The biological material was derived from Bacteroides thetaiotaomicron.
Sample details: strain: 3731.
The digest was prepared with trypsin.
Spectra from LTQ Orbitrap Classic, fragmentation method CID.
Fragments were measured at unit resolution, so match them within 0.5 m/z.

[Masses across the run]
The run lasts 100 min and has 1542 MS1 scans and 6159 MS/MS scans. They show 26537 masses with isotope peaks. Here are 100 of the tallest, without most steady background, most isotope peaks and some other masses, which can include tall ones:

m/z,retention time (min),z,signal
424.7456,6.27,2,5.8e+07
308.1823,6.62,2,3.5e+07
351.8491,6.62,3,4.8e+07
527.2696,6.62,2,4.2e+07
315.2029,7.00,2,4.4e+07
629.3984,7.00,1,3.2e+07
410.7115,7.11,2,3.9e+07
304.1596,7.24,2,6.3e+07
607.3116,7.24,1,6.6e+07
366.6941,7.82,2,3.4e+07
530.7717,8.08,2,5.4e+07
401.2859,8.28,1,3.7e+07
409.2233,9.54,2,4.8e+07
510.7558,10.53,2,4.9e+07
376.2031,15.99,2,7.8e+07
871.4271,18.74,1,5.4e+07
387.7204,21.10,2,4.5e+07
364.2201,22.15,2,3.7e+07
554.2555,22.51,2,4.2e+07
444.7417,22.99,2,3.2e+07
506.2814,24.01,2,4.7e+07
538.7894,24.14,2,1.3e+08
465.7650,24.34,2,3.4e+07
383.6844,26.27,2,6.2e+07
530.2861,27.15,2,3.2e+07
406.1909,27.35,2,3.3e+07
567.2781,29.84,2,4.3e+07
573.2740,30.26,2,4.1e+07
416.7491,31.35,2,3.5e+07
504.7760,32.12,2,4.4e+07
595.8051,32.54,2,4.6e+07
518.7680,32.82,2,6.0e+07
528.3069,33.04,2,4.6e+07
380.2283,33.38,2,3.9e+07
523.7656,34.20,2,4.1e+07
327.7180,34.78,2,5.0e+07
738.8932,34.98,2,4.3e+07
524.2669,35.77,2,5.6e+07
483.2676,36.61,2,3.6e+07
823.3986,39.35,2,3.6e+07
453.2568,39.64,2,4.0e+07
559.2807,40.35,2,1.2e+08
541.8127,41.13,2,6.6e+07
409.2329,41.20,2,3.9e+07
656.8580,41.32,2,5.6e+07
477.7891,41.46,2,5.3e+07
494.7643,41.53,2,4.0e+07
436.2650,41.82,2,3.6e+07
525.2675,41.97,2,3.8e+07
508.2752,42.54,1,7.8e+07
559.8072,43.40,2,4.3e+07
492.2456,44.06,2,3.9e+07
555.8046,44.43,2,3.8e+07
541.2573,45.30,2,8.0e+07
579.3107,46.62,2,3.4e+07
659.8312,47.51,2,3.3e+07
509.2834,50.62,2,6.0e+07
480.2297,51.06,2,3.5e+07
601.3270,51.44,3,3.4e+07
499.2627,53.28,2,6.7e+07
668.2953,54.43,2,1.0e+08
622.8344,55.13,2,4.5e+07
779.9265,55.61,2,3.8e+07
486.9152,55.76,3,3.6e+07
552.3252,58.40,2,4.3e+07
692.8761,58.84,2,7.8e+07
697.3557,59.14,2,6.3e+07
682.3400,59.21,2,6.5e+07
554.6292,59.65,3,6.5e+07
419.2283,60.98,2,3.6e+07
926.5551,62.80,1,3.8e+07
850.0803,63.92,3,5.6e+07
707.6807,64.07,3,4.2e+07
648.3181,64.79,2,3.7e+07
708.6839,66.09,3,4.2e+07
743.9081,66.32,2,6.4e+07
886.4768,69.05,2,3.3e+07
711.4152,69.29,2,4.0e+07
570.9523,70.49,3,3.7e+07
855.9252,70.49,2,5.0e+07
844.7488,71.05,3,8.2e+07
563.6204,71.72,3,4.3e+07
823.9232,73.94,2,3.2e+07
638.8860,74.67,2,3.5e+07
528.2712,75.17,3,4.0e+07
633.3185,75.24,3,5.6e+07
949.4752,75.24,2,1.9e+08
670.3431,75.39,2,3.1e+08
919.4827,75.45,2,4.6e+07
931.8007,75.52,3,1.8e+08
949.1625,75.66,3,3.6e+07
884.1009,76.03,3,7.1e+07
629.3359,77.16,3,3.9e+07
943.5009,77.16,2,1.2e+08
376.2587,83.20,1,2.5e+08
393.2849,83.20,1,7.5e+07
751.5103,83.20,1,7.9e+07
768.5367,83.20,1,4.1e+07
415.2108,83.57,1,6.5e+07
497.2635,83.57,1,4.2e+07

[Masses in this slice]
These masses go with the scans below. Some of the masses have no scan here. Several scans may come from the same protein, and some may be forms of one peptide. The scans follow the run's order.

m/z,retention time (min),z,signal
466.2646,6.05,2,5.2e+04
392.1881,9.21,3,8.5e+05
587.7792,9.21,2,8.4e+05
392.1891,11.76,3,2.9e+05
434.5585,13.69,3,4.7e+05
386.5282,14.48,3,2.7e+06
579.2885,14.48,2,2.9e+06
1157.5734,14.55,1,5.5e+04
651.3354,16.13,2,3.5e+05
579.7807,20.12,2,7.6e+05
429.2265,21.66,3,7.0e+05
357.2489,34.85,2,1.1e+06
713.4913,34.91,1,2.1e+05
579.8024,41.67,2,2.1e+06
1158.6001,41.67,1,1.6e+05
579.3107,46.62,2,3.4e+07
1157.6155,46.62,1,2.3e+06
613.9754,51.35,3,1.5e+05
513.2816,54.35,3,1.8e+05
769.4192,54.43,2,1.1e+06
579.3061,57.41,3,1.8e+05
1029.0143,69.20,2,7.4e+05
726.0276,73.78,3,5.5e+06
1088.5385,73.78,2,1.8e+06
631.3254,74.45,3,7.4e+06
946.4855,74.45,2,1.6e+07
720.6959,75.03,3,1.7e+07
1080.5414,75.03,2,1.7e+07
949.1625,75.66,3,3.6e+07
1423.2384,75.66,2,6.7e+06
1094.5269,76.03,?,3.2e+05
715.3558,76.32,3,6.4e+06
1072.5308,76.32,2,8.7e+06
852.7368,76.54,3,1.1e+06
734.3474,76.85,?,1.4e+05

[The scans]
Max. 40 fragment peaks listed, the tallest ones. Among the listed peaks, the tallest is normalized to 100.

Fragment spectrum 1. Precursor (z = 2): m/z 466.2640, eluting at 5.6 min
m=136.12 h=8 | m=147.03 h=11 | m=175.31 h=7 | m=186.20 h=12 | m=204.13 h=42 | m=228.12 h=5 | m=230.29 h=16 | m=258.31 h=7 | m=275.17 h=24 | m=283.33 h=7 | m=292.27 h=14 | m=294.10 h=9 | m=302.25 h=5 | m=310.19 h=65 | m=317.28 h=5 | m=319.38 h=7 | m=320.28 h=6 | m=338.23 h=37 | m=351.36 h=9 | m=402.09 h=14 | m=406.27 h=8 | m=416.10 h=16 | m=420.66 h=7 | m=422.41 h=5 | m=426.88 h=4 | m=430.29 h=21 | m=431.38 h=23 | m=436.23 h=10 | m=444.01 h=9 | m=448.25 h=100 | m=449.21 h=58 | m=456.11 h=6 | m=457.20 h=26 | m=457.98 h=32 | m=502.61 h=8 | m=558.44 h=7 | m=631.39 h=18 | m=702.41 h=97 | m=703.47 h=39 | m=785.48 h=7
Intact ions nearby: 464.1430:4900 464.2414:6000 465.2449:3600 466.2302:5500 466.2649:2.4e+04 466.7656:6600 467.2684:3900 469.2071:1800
Rank 1: TKAEQVQK, probability 0.99
Source protein: Elongation factor Ts (tsf, Q8A0Z3)
Fragment ions:
  147.03 y1
  230.29 b2
  258.31 y2-NH3
  275.17 y2
  283.33 b3-H2O
  416.10 y7^2
  430.29 b4
  457.20 p-H2O^2
  558.44 b5
  631.39 y5
  702.41 y6
  703.47 y6 isotope
  785.48 b7

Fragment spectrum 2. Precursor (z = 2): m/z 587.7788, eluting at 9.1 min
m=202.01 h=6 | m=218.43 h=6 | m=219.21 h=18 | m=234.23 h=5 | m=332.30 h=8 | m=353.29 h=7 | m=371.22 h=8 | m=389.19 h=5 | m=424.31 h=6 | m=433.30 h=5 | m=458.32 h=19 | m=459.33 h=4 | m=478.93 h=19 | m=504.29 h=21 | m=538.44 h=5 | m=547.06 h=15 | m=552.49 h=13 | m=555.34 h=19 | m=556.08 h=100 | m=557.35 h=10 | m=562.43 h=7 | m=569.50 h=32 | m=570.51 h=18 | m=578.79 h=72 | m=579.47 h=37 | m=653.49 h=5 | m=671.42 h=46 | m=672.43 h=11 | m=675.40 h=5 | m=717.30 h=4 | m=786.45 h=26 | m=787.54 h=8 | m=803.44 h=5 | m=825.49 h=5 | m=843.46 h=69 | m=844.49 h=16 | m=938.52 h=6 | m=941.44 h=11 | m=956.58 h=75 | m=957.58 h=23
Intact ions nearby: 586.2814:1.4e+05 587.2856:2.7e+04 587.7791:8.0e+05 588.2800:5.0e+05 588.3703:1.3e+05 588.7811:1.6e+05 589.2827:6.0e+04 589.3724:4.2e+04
Rank 1: AM[Oxidation]IGN[Deamidated]NVSHSK, probability 0.95
Source protein: Large ribosomal subunit protein bL28 (rpmB, Q8A999)
Fragment ions:
  219.21 b2
  234.23 y2
  332.30 b3
  353.29 y3-H2O
  389.19 b4
  458.32 y4
  459.33 y4 isotope
  478.93 y9^2
  504.29 b5
  552.49 y10^2
  557.35 y5
  578.79 p-H2O^2
  653.49 y6-H2O
  671.42 y6
  672.43 y6 isotope
  717.30 b7
  786.45 y7
  825.49 y8-H2O
  843.46 y8
  844.49 y8 isotope
  938.52 y9-H2O
  941.44 b9
  956.58 y9
  957.58 y9 isotope

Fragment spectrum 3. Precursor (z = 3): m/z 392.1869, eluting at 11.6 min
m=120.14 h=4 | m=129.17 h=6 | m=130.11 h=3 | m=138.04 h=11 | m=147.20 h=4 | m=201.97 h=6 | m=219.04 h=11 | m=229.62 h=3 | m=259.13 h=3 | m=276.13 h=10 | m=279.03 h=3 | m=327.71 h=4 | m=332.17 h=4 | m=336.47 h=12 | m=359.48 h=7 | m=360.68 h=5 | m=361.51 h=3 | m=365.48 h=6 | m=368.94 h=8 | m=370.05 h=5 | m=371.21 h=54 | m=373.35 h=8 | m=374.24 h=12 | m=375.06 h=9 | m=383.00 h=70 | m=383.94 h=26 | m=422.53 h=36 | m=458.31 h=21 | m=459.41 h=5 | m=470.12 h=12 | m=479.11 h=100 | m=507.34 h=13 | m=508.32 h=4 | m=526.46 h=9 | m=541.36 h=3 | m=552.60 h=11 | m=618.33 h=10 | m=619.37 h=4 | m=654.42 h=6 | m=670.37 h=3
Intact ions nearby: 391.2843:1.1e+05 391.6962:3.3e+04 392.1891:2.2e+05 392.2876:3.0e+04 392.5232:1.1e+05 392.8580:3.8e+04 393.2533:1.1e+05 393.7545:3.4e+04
Same neutral mass as scan 2, at another charge, but 2 min later. The peaks in common include that scan's b2, b3, y4, y9^2 and y10^2.
Rank 1: AM[Oxidation]IGN[Deamidated]NVSHSK, probability 0.55 / AM[Oxidation]IGNN[Deamidated]VSHSK, probability 0.40
Localization is not certain.
Source protein: Large ribosomal subunit protein bL28 (rpmB, Q8A999)
Fragment ions for the leading candidate:
  129.17 y1-H2O
  147.20 y1
  219.04 b2
  229.62 y4^2
  332.17 b3
  336.47 y6^2
  371.21 y3
  422.53 y8^2
  458.31 y4
  459.41 y4 isotope
  479.11 y9^2
  552.60 y10^2
  618.33 b6
  619.37 b6 isotope

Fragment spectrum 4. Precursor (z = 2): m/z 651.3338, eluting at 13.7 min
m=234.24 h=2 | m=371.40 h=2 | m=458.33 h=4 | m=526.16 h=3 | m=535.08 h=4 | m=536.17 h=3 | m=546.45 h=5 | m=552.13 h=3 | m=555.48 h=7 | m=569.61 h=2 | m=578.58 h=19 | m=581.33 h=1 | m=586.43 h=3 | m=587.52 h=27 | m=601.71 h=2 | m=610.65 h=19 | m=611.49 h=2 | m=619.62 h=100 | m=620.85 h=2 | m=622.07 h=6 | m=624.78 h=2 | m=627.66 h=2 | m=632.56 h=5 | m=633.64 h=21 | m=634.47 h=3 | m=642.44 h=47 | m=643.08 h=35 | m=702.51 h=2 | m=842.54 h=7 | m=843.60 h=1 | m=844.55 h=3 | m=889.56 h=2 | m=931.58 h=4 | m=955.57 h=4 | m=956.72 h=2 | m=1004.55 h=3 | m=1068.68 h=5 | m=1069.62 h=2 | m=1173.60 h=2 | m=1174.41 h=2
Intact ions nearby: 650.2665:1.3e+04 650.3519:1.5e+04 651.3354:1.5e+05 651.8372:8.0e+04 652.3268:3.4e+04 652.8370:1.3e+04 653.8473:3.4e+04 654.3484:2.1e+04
Compared with scan 2, the neutral mass is about 127.11 Da heavier. The peaks in common include that scan's y2 and y4. Shifted by that mass: that scan's b7 to 844.55 (b8 here), b9 to 1068.68 (b10 here).
Rank 1: KAM[Oxidation]IGNNVSHSK, probability 0.99
Source protein: Large ribosomal subunit protein bL28 (rpmB, Q8A999)
Fragment ions:
  234.24 y2
  371.40 y3
  458.33 y4
  578.58 b11^2 or y11-H2O^2
  587.52 y11^2
  642.44 p-H2O^2
  842.54 y8
  843.60 y8 isotope
  844.55 b8
  931.58 b9
  955.57 y9
  956.72 y9 isotope
  1068.68 b10
  1069.62 b10 isotope

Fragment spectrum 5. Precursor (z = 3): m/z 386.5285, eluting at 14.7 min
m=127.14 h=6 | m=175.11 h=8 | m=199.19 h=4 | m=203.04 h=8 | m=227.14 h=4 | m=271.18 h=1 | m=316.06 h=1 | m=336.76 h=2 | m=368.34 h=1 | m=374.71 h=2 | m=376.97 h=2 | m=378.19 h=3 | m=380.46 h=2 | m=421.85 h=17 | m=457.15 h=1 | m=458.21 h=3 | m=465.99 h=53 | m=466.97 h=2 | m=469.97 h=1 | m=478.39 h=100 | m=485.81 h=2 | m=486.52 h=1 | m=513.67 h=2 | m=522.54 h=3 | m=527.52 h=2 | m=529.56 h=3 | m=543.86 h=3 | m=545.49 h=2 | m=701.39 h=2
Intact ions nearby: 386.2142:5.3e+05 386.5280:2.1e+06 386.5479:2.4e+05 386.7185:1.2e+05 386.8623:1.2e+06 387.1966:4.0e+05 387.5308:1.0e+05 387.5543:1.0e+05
Rank 1: AMIGNNVSHSK, probability 0.90
Source protein: Large ribosomal subunit protein bL28 (rpmB, Q8A999)
Fragment ions:
  175.11 a2
  203.04 b2
  421.85 y8^2
  458.21 y4
  478.39 y9^2
  543.86 y10^2

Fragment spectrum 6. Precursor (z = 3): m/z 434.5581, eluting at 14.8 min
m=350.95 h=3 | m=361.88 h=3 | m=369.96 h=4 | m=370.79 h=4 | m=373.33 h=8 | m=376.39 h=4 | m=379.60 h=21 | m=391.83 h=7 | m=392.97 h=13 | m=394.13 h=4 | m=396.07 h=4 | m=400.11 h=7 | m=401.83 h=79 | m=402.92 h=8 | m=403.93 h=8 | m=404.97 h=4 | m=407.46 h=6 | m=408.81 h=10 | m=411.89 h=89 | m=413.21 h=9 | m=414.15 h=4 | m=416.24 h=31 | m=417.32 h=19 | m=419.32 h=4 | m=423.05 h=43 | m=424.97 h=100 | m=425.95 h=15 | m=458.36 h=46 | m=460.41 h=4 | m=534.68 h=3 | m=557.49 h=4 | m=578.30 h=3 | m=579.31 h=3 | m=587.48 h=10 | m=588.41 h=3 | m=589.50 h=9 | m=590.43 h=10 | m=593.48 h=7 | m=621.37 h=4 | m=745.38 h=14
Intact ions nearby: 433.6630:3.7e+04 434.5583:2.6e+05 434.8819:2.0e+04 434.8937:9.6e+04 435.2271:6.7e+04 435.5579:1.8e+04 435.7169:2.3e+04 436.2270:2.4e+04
Rank 1: KAM[Oxidation]IGNNVSHSK, probability 0.99
Source protein: Large ribosomal subunit protein bL28 (rpmB, Q8A999)
Fragment ions:
  373.33 b7^2
  423.05 b8^2
  458.36 y4
  460.41 b4
  587.48 y11^2
  745.38 b7

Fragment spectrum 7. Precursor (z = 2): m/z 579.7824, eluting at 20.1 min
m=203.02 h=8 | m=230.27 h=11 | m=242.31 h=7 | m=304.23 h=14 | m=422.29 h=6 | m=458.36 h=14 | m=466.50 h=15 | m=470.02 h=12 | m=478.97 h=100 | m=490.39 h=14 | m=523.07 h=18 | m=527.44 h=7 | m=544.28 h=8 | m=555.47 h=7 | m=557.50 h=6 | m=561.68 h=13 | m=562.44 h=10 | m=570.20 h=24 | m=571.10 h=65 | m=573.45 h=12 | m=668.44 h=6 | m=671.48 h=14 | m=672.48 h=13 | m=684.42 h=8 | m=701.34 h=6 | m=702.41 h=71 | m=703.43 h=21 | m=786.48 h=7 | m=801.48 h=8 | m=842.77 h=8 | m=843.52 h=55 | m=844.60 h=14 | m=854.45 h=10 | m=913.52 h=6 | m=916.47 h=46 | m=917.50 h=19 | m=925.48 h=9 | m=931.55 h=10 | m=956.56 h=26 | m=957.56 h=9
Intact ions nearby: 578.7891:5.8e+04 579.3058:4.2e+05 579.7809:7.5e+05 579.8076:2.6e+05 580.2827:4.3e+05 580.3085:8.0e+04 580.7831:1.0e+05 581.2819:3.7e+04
Relative to scan 5, this peptide measures about 0.99 Da heavier. Recurring here: scan 5's y4, y8^2 and y10^2.
Rank 1: AMIGN[Deamidated]NVSHSK, probability 0.75 / AMIGNN[Deamidated]VSHSK, probability 0.20
Localization is not certain.
Source protein: Large ribosomal subunit protein bL28 (rpmB, Q8A999)
Fragment ions for the leading candidate:
  422.29 y8^2
  458.36 y4
  470.02 y9-H2O^2
  478.97 y9^2
  544.28 y10^2
  557.50 y5
  571.10 p-H2O^2
  671.48 y6
  684.42 b7-NH3
  701.34 b7
  786.48 y7
  843.52 y8
  844.60 y8 isotope
  925.48 b9
  956.56 y9
  957.56 y9 isotope

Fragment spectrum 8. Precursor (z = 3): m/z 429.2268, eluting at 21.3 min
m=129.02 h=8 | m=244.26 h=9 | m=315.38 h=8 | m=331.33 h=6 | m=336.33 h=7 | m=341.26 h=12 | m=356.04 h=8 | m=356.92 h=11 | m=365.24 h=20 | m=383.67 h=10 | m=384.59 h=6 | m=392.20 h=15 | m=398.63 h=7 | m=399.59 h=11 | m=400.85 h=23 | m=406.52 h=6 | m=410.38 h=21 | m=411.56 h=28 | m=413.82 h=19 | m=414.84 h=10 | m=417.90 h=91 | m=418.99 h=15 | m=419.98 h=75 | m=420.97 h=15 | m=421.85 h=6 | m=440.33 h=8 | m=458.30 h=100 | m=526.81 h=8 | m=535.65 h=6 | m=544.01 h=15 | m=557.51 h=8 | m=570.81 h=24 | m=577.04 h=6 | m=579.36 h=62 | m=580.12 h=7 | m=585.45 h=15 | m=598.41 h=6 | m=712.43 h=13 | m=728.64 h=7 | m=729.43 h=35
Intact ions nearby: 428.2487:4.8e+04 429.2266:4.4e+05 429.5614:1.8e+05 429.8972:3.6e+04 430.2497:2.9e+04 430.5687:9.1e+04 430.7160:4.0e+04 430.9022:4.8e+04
Relative to scan 6, the neutral mass is about 15.99 Da lighter. Shifted by that mass, divided by the ion's charge: that scan's b7 to 729.43, b7^2 to 365.24, y11^2 to 579.36.
Rank 1: KAMIGNNVSHSK, probability 0.99
Source protein: Large ribosomal subunit protein bL28 (rpmB, Q8A999)
Fragment ions:
  129.02 y1-H2O
  331.33 b3
  336.33 y6^2
  365.24 b7^2
  458.30 y4 or b9^2
  526.81 b10^2
  544.01 y10^2
  557.51 y5
  579.36 y11^2
  729.43 b7

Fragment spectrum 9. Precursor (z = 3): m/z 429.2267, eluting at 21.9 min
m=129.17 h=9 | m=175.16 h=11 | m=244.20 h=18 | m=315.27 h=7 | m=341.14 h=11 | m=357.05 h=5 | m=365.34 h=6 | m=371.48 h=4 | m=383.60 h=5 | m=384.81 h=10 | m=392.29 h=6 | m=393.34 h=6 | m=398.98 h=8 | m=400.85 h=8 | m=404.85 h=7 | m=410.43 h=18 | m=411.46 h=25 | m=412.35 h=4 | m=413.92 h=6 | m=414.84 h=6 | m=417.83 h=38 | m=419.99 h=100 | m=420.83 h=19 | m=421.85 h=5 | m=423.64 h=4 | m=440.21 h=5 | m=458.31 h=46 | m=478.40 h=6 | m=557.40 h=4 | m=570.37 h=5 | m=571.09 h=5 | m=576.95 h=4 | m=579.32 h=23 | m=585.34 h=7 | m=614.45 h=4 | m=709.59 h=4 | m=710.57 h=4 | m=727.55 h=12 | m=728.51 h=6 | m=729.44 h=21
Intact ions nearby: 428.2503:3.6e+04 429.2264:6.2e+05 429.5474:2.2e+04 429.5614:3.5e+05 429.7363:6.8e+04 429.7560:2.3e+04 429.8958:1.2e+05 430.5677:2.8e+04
The same precursor as scan 8. Recurring here: scan 8's b7, b7^2, y5 and y11^2.
Rank 1: KAMIGNNVSHSK, probability 0.99
Source protein: Large ribosomal subunit protein bL28 (rpmB, Q8A999)
Fragment ions:
  129.17 y1-H2O
  365.34 b7^2
  440.21 y4-H2O
  458.31 y4 or b9^2
  478.40 y9^2
  557.40 y5
  579.32 y11^2
  729.44 b7

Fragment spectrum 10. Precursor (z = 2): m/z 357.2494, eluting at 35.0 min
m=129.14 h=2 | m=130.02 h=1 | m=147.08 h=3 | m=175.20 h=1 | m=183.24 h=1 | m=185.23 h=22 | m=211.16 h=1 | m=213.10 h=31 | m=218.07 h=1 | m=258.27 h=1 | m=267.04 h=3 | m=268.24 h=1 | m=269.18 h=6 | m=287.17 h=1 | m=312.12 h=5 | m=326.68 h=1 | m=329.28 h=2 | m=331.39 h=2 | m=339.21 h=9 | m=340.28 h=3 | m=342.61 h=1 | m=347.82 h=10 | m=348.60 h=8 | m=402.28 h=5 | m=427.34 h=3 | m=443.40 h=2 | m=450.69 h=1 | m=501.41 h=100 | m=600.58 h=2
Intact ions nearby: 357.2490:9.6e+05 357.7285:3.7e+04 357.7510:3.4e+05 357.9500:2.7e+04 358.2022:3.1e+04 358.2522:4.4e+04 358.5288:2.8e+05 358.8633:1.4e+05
Rank 1: LVVALAK, probability 0.95
Source protein: SsrA-binding protein (smpB, Q8ABD1)
Fragment ions:
  147.08 y1
  185.23 a2
  213.10 b2
  312.12 b3
  347.82 p-H2O^2
  402.28 y4
  501.41 y5

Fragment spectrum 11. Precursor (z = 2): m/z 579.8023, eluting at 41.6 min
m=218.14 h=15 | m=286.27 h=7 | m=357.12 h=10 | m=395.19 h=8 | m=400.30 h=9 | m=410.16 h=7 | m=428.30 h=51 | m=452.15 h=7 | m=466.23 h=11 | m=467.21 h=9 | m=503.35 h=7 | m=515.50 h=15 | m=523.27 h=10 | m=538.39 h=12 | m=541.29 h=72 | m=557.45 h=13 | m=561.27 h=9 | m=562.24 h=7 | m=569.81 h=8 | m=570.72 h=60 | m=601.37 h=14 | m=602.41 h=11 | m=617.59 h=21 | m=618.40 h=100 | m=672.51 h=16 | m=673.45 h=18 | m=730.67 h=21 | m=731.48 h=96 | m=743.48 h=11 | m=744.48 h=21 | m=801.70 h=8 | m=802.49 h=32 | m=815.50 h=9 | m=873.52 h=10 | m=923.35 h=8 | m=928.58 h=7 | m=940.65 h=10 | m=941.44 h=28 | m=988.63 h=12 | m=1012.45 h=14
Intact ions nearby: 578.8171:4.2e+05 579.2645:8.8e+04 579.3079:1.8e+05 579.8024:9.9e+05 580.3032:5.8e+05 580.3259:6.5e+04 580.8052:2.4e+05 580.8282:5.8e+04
Rank 1: GLDAALN[Deamidated]DAVAK, probability 0.98
Source protein: Large ribosomal subunit protein bL28 (rpmB, Q8A999)
Fragment ions:
  218.14 y2
  286.27 b3
  357.12 b4
  400.30 a5
  410.16 b5-H2O
  428.30 b5
  503.35 y5
  523.27 b6-H2O
  541.29 b6
  570.72 p-H2O^2
  601.37 y6-NH3
  618.40 y6
  731.48 y7
  802.49 y8
  873.52 y9
  923.35 b10-H2O
  941.44 b10
  988.63 y10
  1012.45 b11

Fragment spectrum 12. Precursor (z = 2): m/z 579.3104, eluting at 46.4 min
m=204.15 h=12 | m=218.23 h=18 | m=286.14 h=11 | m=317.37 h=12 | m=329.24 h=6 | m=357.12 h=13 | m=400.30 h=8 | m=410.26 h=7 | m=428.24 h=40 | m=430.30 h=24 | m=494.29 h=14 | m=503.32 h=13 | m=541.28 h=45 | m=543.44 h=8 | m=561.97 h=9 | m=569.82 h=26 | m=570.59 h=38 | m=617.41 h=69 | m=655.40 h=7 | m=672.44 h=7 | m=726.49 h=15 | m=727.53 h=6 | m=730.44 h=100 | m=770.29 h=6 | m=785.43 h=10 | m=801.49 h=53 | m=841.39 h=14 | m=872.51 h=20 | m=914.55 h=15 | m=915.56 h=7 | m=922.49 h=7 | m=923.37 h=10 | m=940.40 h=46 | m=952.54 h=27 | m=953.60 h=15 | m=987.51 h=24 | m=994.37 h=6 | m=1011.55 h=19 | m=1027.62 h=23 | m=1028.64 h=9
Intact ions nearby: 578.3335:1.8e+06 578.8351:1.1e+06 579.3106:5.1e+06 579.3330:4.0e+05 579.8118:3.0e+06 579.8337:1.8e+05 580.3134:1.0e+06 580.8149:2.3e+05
Relative to scan 11, the neutral mass is about 0.98 Da lighter. Recurring here: scan 11's b3, b4, b5, b6, y2 and y5.
Rank 1: GLDAALNDAVAK, probability 0.99
Source protein: Large ribosomal subunit protein bL28 (rpmB, Q8A999)
Fragment ions:
  218.23 y2
  286.14 b3
  317.37 y3
  329.24 a4
  357.12 b4
  400.30 a5
  410.26 b5-H2O
  428.24 b5
  494.29 y10^2
  503.32 y5
  541.28 b6
  570.59 p-H2O^2
  617.41 y6
  655.40 b7
  730.44 y7
  770.29 b8
  801.49 y8
  841.39 b9
  872.51 y9
  922.49 b10-H2O
  940.40 b10
  987.51 y10
  994.37 b11-NH3
  1011.55 b11

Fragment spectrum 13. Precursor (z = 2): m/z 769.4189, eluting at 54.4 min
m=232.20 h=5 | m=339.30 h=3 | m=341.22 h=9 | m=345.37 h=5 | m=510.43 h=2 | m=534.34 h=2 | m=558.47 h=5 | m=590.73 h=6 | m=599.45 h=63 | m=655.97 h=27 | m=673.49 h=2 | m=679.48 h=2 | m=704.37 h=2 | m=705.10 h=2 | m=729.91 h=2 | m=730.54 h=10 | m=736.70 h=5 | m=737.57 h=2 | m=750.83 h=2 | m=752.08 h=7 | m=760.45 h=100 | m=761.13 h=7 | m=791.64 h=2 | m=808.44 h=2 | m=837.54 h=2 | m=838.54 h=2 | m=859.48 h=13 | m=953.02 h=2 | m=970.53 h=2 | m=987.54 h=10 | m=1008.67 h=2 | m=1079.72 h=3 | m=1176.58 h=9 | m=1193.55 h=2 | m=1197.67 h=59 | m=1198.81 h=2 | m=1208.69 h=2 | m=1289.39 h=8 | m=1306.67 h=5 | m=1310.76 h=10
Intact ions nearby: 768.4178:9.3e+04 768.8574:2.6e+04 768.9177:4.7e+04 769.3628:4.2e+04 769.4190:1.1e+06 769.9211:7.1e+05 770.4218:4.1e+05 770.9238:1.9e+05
Rank 1: QVLPLQEGDNVIGR, probability 0.99
Source protein: FHA domain-containing protein (DW011_08465, A0A0P0FAF2)
Fragment ions:
  232.20 y2
  341.22 b3
  345.37 y3
  534.34 b5-NH3
  558.47 y5
  599.45 y11^2
  655.97 y12^2
  673.49 y6
  679.48 b6
  730.54 y7
  760.45 p-H2O^2
  808.44 b7
  859.48 y8
  970.53 y9-NH3
  987.54 y9
  1176.58 b11-NH3
  1193.55 b11
  1197.67 y11
  1198.81 y11 isotope
  1306.67 b12
  1310.76 y12

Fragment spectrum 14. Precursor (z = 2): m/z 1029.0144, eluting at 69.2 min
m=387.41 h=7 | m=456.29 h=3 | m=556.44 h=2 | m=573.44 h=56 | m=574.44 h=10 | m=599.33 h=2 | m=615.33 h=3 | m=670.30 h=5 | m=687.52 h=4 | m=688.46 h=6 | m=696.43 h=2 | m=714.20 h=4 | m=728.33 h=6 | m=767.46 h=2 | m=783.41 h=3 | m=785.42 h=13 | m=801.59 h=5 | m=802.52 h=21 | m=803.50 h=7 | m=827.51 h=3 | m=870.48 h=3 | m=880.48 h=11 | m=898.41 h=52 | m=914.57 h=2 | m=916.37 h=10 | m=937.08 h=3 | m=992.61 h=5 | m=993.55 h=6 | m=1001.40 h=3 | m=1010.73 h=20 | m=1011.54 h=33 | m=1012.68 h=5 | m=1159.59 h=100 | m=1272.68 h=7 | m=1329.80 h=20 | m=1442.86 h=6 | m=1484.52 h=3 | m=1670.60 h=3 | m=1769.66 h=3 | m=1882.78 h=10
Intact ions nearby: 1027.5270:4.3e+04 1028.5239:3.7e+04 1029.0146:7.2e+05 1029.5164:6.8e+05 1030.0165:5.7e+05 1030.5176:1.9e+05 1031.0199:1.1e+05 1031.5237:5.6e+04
Rank 1: no confident match

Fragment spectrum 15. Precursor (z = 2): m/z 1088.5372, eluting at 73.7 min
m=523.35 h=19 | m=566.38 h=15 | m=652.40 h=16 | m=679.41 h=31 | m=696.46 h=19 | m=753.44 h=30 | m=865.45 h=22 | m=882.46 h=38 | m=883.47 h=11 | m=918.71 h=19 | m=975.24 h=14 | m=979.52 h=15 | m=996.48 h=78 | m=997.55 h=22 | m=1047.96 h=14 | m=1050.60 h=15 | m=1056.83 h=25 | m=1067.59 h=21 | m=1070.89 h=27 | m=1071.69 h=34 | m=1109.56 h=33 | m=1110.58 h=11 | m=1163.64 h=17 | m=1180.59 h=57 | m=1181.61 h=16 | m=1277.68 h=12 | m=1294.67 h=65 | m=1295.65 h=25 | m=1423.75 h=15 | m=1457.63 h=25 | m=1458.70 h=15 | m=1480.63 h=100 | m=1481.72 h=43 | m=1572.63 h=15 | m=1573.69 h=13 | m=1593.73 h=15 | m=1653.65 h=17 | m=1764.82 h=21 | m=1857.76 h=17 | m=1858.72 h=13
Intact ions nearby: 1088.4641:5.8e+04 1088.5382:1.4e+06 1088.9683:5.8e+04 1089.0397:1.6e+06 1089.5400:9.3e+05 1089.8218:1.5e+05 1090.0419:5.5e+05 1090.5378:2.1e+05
Rank 1: AGVIAGNIWNALNETEGM[Oxidation]TAK, probability 0.99
Source protein: Protein of uncharacterized function (DUF2582) (BatF92_24070, A0A0P0FEN1)
Fragment ions:
  523.35 y5
  566.38 b7-NH3
  652.40 y6
  679.41 b8-NH3
  696.46 b8
  753.44 y7
  865.45 b9-NH3 or y8-NH3
  882.46 y8 or b9
  918.71 y17^2
  975.24 y18^2
  979.52 b10-NH3 or y9-NH3
  996.48 y9 or b10
  1050.60 b11-NH3
  1067.59 b11
  1109.56 y10
  1110.58 y10 isotope
  1163.64 b12-NH3 or y11-NH3
  1180.59 y11
  1181.61 y11 isotope
  1277.68 b13-NH3 or y12-NH3
  1294.67 y12
  1295.65 y12 isotope
  1423.75 b14
  1480.63 y13
  1481.72 y13 isotope
  1593.73 y14
  1653.65 b16
  1764.82 y16
  1857.76 b18
  1858.72 b18 isotope

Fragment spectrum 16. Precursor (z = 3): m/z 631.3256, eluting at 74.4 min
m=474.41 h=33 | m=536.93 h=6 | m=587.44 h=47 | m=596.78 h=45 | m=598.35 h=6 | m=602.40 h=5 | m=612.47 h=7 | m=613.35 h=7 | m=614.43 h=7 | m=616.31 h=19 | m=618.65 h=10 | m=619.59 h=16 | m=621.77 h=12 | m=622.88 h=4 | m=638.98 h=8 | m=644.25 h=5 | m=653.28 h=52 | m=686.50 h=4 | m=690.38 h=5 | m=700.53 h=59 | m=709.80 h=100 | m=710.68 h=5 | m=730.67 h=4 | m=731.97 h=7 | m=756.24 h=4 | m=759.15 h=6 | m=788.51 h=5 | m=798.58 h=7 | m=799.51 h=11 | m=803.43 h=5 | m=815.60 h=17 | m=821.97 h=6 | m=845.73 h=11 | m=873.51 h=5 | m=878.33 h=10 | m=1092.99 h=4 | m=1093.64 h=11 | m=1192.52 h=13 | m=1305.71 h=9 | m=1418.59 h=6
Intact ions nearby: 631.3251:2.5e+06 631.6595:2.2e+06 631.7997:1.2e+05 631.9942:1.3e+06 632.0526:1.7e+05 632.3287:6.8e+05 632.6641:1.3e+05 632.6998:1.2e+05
Rank 1: NSDLGEYVSQVLIPTEK, probability 0.99
Source protein: Transcription termination/antitermination protein NusG (nusG, A0A0P0ELJ4)
Fragment ions:
  474.41 y4
  587.44 y5
  596.78 b11^2
  598.35 b6-H2O
  616.31 b6
  638.98 y11^2
  653.28 b12^2
  700.53 y6
  709.80 b13^2
  731.97 y13^2
  788.51 y14^2
  799.51 y7
  845.73 y15^2
  873.51 b16^2
  878.33 b8
  1093.64 b10
  1192.52 b11
  1305.71 b12
  1418.59 b13

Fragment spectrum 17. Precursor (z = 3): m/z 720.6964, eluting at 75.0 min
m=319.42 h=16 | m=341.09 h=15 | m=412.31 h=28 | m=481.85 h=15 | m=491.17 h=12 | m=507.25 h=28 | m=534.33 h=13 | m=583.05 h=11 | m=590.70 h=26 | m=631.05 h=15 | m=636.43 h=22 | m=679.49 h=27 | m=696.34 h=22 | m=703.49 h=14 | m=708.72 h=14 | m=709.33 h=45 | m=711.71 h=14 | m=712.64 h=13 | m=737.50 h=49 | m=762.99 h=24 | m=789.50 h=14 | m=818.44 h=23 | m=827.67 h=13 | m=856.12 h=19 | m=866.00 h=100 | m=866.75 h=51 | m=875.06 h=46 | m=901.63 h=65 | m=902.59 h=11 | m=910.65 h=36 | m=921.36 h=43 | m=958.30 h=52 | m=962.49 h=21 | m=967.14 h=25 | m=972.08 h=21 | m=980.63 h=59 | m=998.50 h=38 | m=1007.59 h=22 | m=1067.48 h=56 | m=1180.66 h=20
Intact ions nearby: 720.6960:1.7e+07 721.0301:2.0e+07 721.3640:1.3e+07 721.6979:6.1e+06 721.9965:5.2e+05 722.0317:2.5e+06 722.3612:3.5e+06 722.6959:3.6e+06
Against scan 15, the neutral mass is about 15.99 Da lighter. The peaks in common include scan 15's b8 and b11. Shifted by that mass, divided by the ion's charge: that scan's y5 to 507.25, y6 to 636.43, y7 to 737.50, y17^2 to 910.65, y18^2 to 967.14.
Rank 1: AGVIAGNIWNALNETEGMTAK, probability 0.99
Source protein: Protein of uncharacterized function (DUF2582) (BatF92_24070, A0A0P0FEN1)
Fragment ions:
  319.42 y3
  341.09 b4
  412.31 b5
  507.25 y5
  534.33 b11^2
  583.05 y11^2
  590.70 b12^2
  631.05 y12-H2O^2
  636.43 y6
  679.49 b8-NH3
  696.34 b8
  703.49 b14-H2O^2
  737.50 y7
  762.99 b15^2
  789.50 y14^2
  818.44 b16-H2O^2
  827.67 b16^2
  856.12 b17^2
  875.06 y16^2
  910.65 y17^2
  921.36 b18^2
  962.49 y9-H2O
  967.14 y18^2
  972.08 b19^2
  980.63 y9
  998.50 b20-H2O^2
  1007.59 b20^2 or y19-H2O^2
  1067.48 b11
  1180.66 b12

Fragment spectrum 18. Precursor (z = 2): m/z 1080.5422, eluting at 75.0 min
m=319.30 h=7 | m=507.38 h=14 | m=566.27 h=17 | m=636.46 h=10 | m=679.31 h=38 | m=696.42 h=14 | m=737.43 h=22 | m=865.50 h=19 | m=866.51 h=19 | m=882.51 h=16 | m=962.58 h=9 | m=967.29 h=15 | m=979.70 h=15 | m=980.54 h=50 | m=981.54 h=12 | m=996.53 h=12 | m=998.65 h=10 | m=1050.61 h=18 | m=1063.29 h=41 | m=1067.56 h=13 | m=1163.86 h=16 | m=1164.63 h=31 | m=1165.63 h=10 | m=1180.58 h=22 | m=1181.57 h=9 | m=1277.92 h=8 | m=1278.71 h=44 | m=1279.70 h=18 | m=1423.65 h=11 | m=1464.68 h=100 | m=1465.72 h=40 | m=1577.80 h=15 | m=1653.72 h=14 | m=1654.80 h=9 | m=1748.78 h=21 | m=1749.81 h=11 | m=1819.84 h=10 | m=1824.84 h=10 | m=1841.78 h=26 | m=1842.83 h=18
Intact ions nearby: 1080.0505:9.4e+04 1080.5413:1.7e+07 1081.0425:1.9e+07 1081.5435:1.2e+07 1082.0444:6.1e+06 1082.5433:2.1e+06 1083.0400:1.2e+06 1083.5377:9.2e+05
The same neutral mass as scan 17, at another charge and at about the same time. The peaks in common include scan 17's b11, b12, y3, y5, y6, y7, y9 and y18^2.
Rank 1: AGVIAGNIWNALNETEGMTAK, probability 0.99
Source protein: Protein of uncharacterized function (DUF2582) (BatF92_24070, A0A0P0FEN1)
Fragment ions:
  319.30 y3
  507.38 y5
  566.27 b7-NH3
  636.46 y6
  679.31 b8-NH3
  696.42 b8
  737.43 y7
  865.50 b9-NH3
  882.51 b9
  962.58 y9-H2O
  967.29 y18^2
  980.54 y9
  981.54 y9 isotope
  996.53 b10
  1050.61 b11-NH3
  1067.56 b11
  1164.63 y11
  1165.63 y11 isotope
  1180.58 b12
  1181.57 b12 isotope
  1278.71 y12
  1279.70 y12 isotope
  1423.65 b14
  1464.68 y13
  1465.72 y13 isotope
  1577.80 y14
  1653.72 b16
  1654.80 b16 isotope
  1748.78 y16
  1749.81 y16 isotope
  1819.84 y17
  1824.84 b18-NH3
  1841.78 b18
  1842.83 b18 isotope

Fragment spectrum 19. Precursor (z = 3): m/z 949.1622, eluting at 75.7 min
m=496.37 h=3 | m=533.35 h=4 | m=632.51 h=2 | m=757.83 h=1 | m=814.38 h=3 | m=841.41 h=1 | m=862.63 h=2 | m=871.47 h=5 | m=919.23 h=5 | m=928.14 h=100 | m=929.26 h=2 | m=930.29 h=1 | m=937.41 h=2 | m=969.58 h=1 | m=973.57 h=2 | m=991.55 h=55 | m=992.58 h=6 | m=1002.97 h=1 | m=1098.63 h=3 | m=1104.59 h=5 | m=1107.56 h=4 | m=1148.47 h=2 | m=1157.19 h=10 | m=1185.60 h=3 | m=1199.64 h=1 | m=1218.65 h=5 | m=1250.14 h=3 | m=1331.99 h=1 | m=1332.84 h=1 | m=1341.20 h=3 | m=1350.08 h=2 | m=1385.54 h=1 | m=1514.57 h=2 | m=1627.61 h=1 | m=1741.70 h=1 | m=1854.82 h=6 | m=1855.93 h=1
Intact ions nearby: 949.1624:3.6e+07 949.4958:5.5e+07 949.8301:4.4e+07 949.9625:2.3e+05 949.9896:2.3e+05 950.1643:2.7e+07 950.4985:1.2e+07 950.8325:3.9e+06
Rank 1: ILGTVDELQETGEELNIPYVVGETVK, probability 0.90
Source protein: Transcription termination/antitermination protein NusG (nusG, A0A0P0ELJ4)
Fragment ions:
  496.37 y9^2
  533.35 y5
  814.38 b15^2
  871.47 b16^2
  919.23 b17-H2O^2
  928.14 b17^2
  991.55 y9
  992.58 y9 isotope
  1098.63 b10
  1104.59 y10
  1107.56 b20^2
  1157.19 b21^2
  1185.60 b22^2
  1199.64 b11
  1218.65 y11
  1250.14 b23^2
  1341.20 b25-H2O^2
  1854.82 b17
  1855.93 b17 isotope

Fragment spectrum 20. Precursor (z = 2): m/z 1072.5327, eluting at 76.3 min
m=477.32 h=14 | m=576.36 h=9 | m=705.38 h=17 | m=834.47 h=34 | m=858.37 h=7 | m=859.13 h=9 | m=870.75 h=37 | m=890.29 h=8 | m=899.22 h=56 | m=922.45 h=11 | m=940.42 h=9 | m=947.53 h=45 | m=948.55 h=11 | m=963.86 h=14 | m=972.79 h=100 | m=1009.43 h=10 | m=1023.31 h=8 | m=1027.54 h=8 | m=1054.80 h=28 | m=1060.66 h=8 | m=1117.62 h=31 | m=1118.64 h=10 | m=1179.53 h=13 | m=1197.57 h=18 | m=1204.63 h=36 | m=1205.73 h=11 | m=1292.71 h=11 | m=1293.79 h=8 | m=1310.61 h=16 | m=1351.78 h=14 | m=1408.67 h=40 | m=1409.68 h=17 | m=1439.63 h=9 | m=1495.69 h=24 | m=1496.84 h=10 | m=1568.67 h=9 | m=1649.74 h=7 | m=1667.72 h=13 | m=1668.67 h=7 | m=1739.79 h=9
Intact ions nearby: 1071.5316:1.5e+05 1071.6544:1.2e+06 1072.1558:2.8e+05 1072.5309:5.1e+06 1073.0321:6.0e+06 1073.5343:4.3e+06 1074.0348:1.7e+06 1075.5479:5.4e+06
Rank 1: VTFGPFSGFSGIIEEVNSEK, probability 0.99
Source protein: Transcription termination/antitermination protein NusG (nusG, A0A0P0ELJ4)
Fragment ions:
  477.32 y4
  576.36 y5
  705.38 y6
  834.47 y7
  870.75 y16^2
  890.29 y17-H2O^2
  899.22 y17^2
  922.45 b9-H2O
  940.42 b9
  947.53 y8
  948.55 y8 isotope
  972.79 y18^2
  1009.43 b10-H2O
  1023.31 y19^2
  1027.54 b10
  1060.66 y9
  1117.62 y10
  1118.64 y10 isotope
  1179.53 b12-H2O
  1197.57 b12
  1204.63 y11
  1205.73 y11 isotope
  1292.71 b13-H2O
  1293.79 b13-H2O isotope
  1310.61 b13
  1351.78 y12
  1408.67 y13
  1409.68 y13 isotope
  1439.63 b14
  1495.69 y14
  1496.84 y14 isotope
  1568.67 b15
  1649.74 b16-H2O
  1667.72 b16
  1668.67 b16 isotope
  1739.79 y16

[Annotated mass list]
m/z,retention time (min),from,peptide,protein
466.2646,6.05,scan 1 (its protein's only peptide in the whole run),TKAEQVQK,tsf (rests on one peptide)
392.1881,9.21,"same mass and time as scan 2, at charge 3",AM[Oxidation]IGN[Deamidated]NVSHSK,rpmB
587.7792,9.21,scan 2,AM[Oxidation]IGN[Deamidated]NVSHSK,rpmB
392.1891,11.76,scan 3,AM[Oxidation]IGN[Deamidated]NVSHSK (site uncertain),rpmB
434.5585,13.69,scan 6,KAM[Oxidation]IGNNVSHSK,rpmB
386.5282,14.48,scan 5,AMIGNNVSHSK,rpmB
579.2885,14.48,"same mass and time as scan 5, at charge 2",AMIGNNVSHSK,rpmB
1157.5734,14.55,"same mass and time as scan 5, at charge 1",AMIGNNVSHSK,rpmB
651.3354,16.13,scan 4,KAM[Oxidation]IGNNVSHSK,rpmB
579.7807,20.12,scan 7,AMIGN[Deamidated]NVSHSK (site uncertain),rpmB
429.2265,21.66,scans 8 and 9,KAMIGNNVSHSK,rpmB
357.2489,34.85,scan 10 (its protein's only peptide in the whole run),LVVALAK,smpB (rests on one peptide)
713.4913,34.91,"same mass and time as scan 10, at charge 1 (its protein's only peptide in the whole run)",LVVALAK,smpB (rests on one peptide)
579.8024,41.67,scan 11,GLDAALN[Deamidated]DAVAK,rpmB
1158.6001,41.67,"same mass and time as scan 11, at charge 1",GLDAALN[Deamidated]DAVAK,rpmB
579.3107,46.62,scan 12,GLDAALNDAVAK,rpmB
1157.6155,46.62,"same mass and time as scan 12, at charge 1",GLDAALNDAVAK,rpmB
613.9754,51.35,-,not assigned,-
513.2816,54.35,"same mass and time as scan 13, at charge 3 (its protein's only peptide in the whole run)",QVLPLQEGDNVIGR,FHA domain-containing protein (A0A0P0FAF2) (rests on one peptide)
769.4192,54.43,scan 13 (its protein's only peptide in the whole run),QVLPLQEGDNVIGR,FHA domain-containing protein (A0A0P0FAF2) (rests on one peptide)
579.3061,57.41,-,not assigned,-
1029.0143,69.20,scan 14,not assigned,-
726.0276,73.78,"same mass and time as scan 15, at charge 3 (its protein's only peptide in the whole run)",AGVIAGNIWNALNETEGM[Oxidation]TAK,Protein of uncharacterized function (DUF2582) (A0A0P0FEN1) (rests on one peptide)
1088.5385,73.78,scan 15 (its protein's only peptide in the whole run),AGVIAGNIWNALNETEGM[Oxidation]TAK,Protein of uncharacterized function (DUF2582) (A0A0P0FEN1) (rests on one peptide)
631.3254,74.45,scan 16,NSDLGEYVSQVLIPTEK,nusG
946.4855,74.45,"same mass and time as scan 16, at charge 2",NSDLGEYVSQVLIPTEK,nusG
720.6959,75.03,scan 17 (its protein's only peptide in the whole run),AGVIAGNIWNALNETEGMTAK,Protein of uncharacterized function (DUF2582) (A0A0P0FEN1) (rests on one peptide)
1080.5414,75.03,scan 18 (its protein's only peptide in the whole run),AGVIAGNIWNALNETEGMTAK,Protein of uncharacterized function (DUF2582) (A0A0P0FEN1) (rests on one peptide)
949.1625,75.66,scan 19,ILGTVDELQETGEELNIPYVVGETVK,nusG
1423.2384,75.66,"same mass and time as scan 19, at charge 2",ILGTVDELQETGEELNIPYVVGETVK,nusG
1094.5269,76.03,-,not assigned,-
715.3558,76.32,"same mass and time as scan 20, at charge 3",VTFGPFSGFSGIIEEVNSEK,nusG
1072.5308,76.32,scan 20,VTFGPFSGFSGIIEEVNSEK,nusG
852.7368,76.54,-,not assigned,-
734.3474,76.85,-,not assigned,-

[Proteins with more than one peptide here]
- Scans 2, 3, 4, 5, 6, 7, 8, 9, 11 and 12: 3 peptides of Large ribosomal subunit protein bL28 (rpmB, Q8A999). These scans cover residues 11-22 and 63-74 of its 86 residues.
- Scans 16, 19 and 20: 3 peptides of Transcription termination/antitermination protein NusG (nusG, A0A0P0ELJ4). These scans cover residues 31-47 and 109-154 of its 180 residues.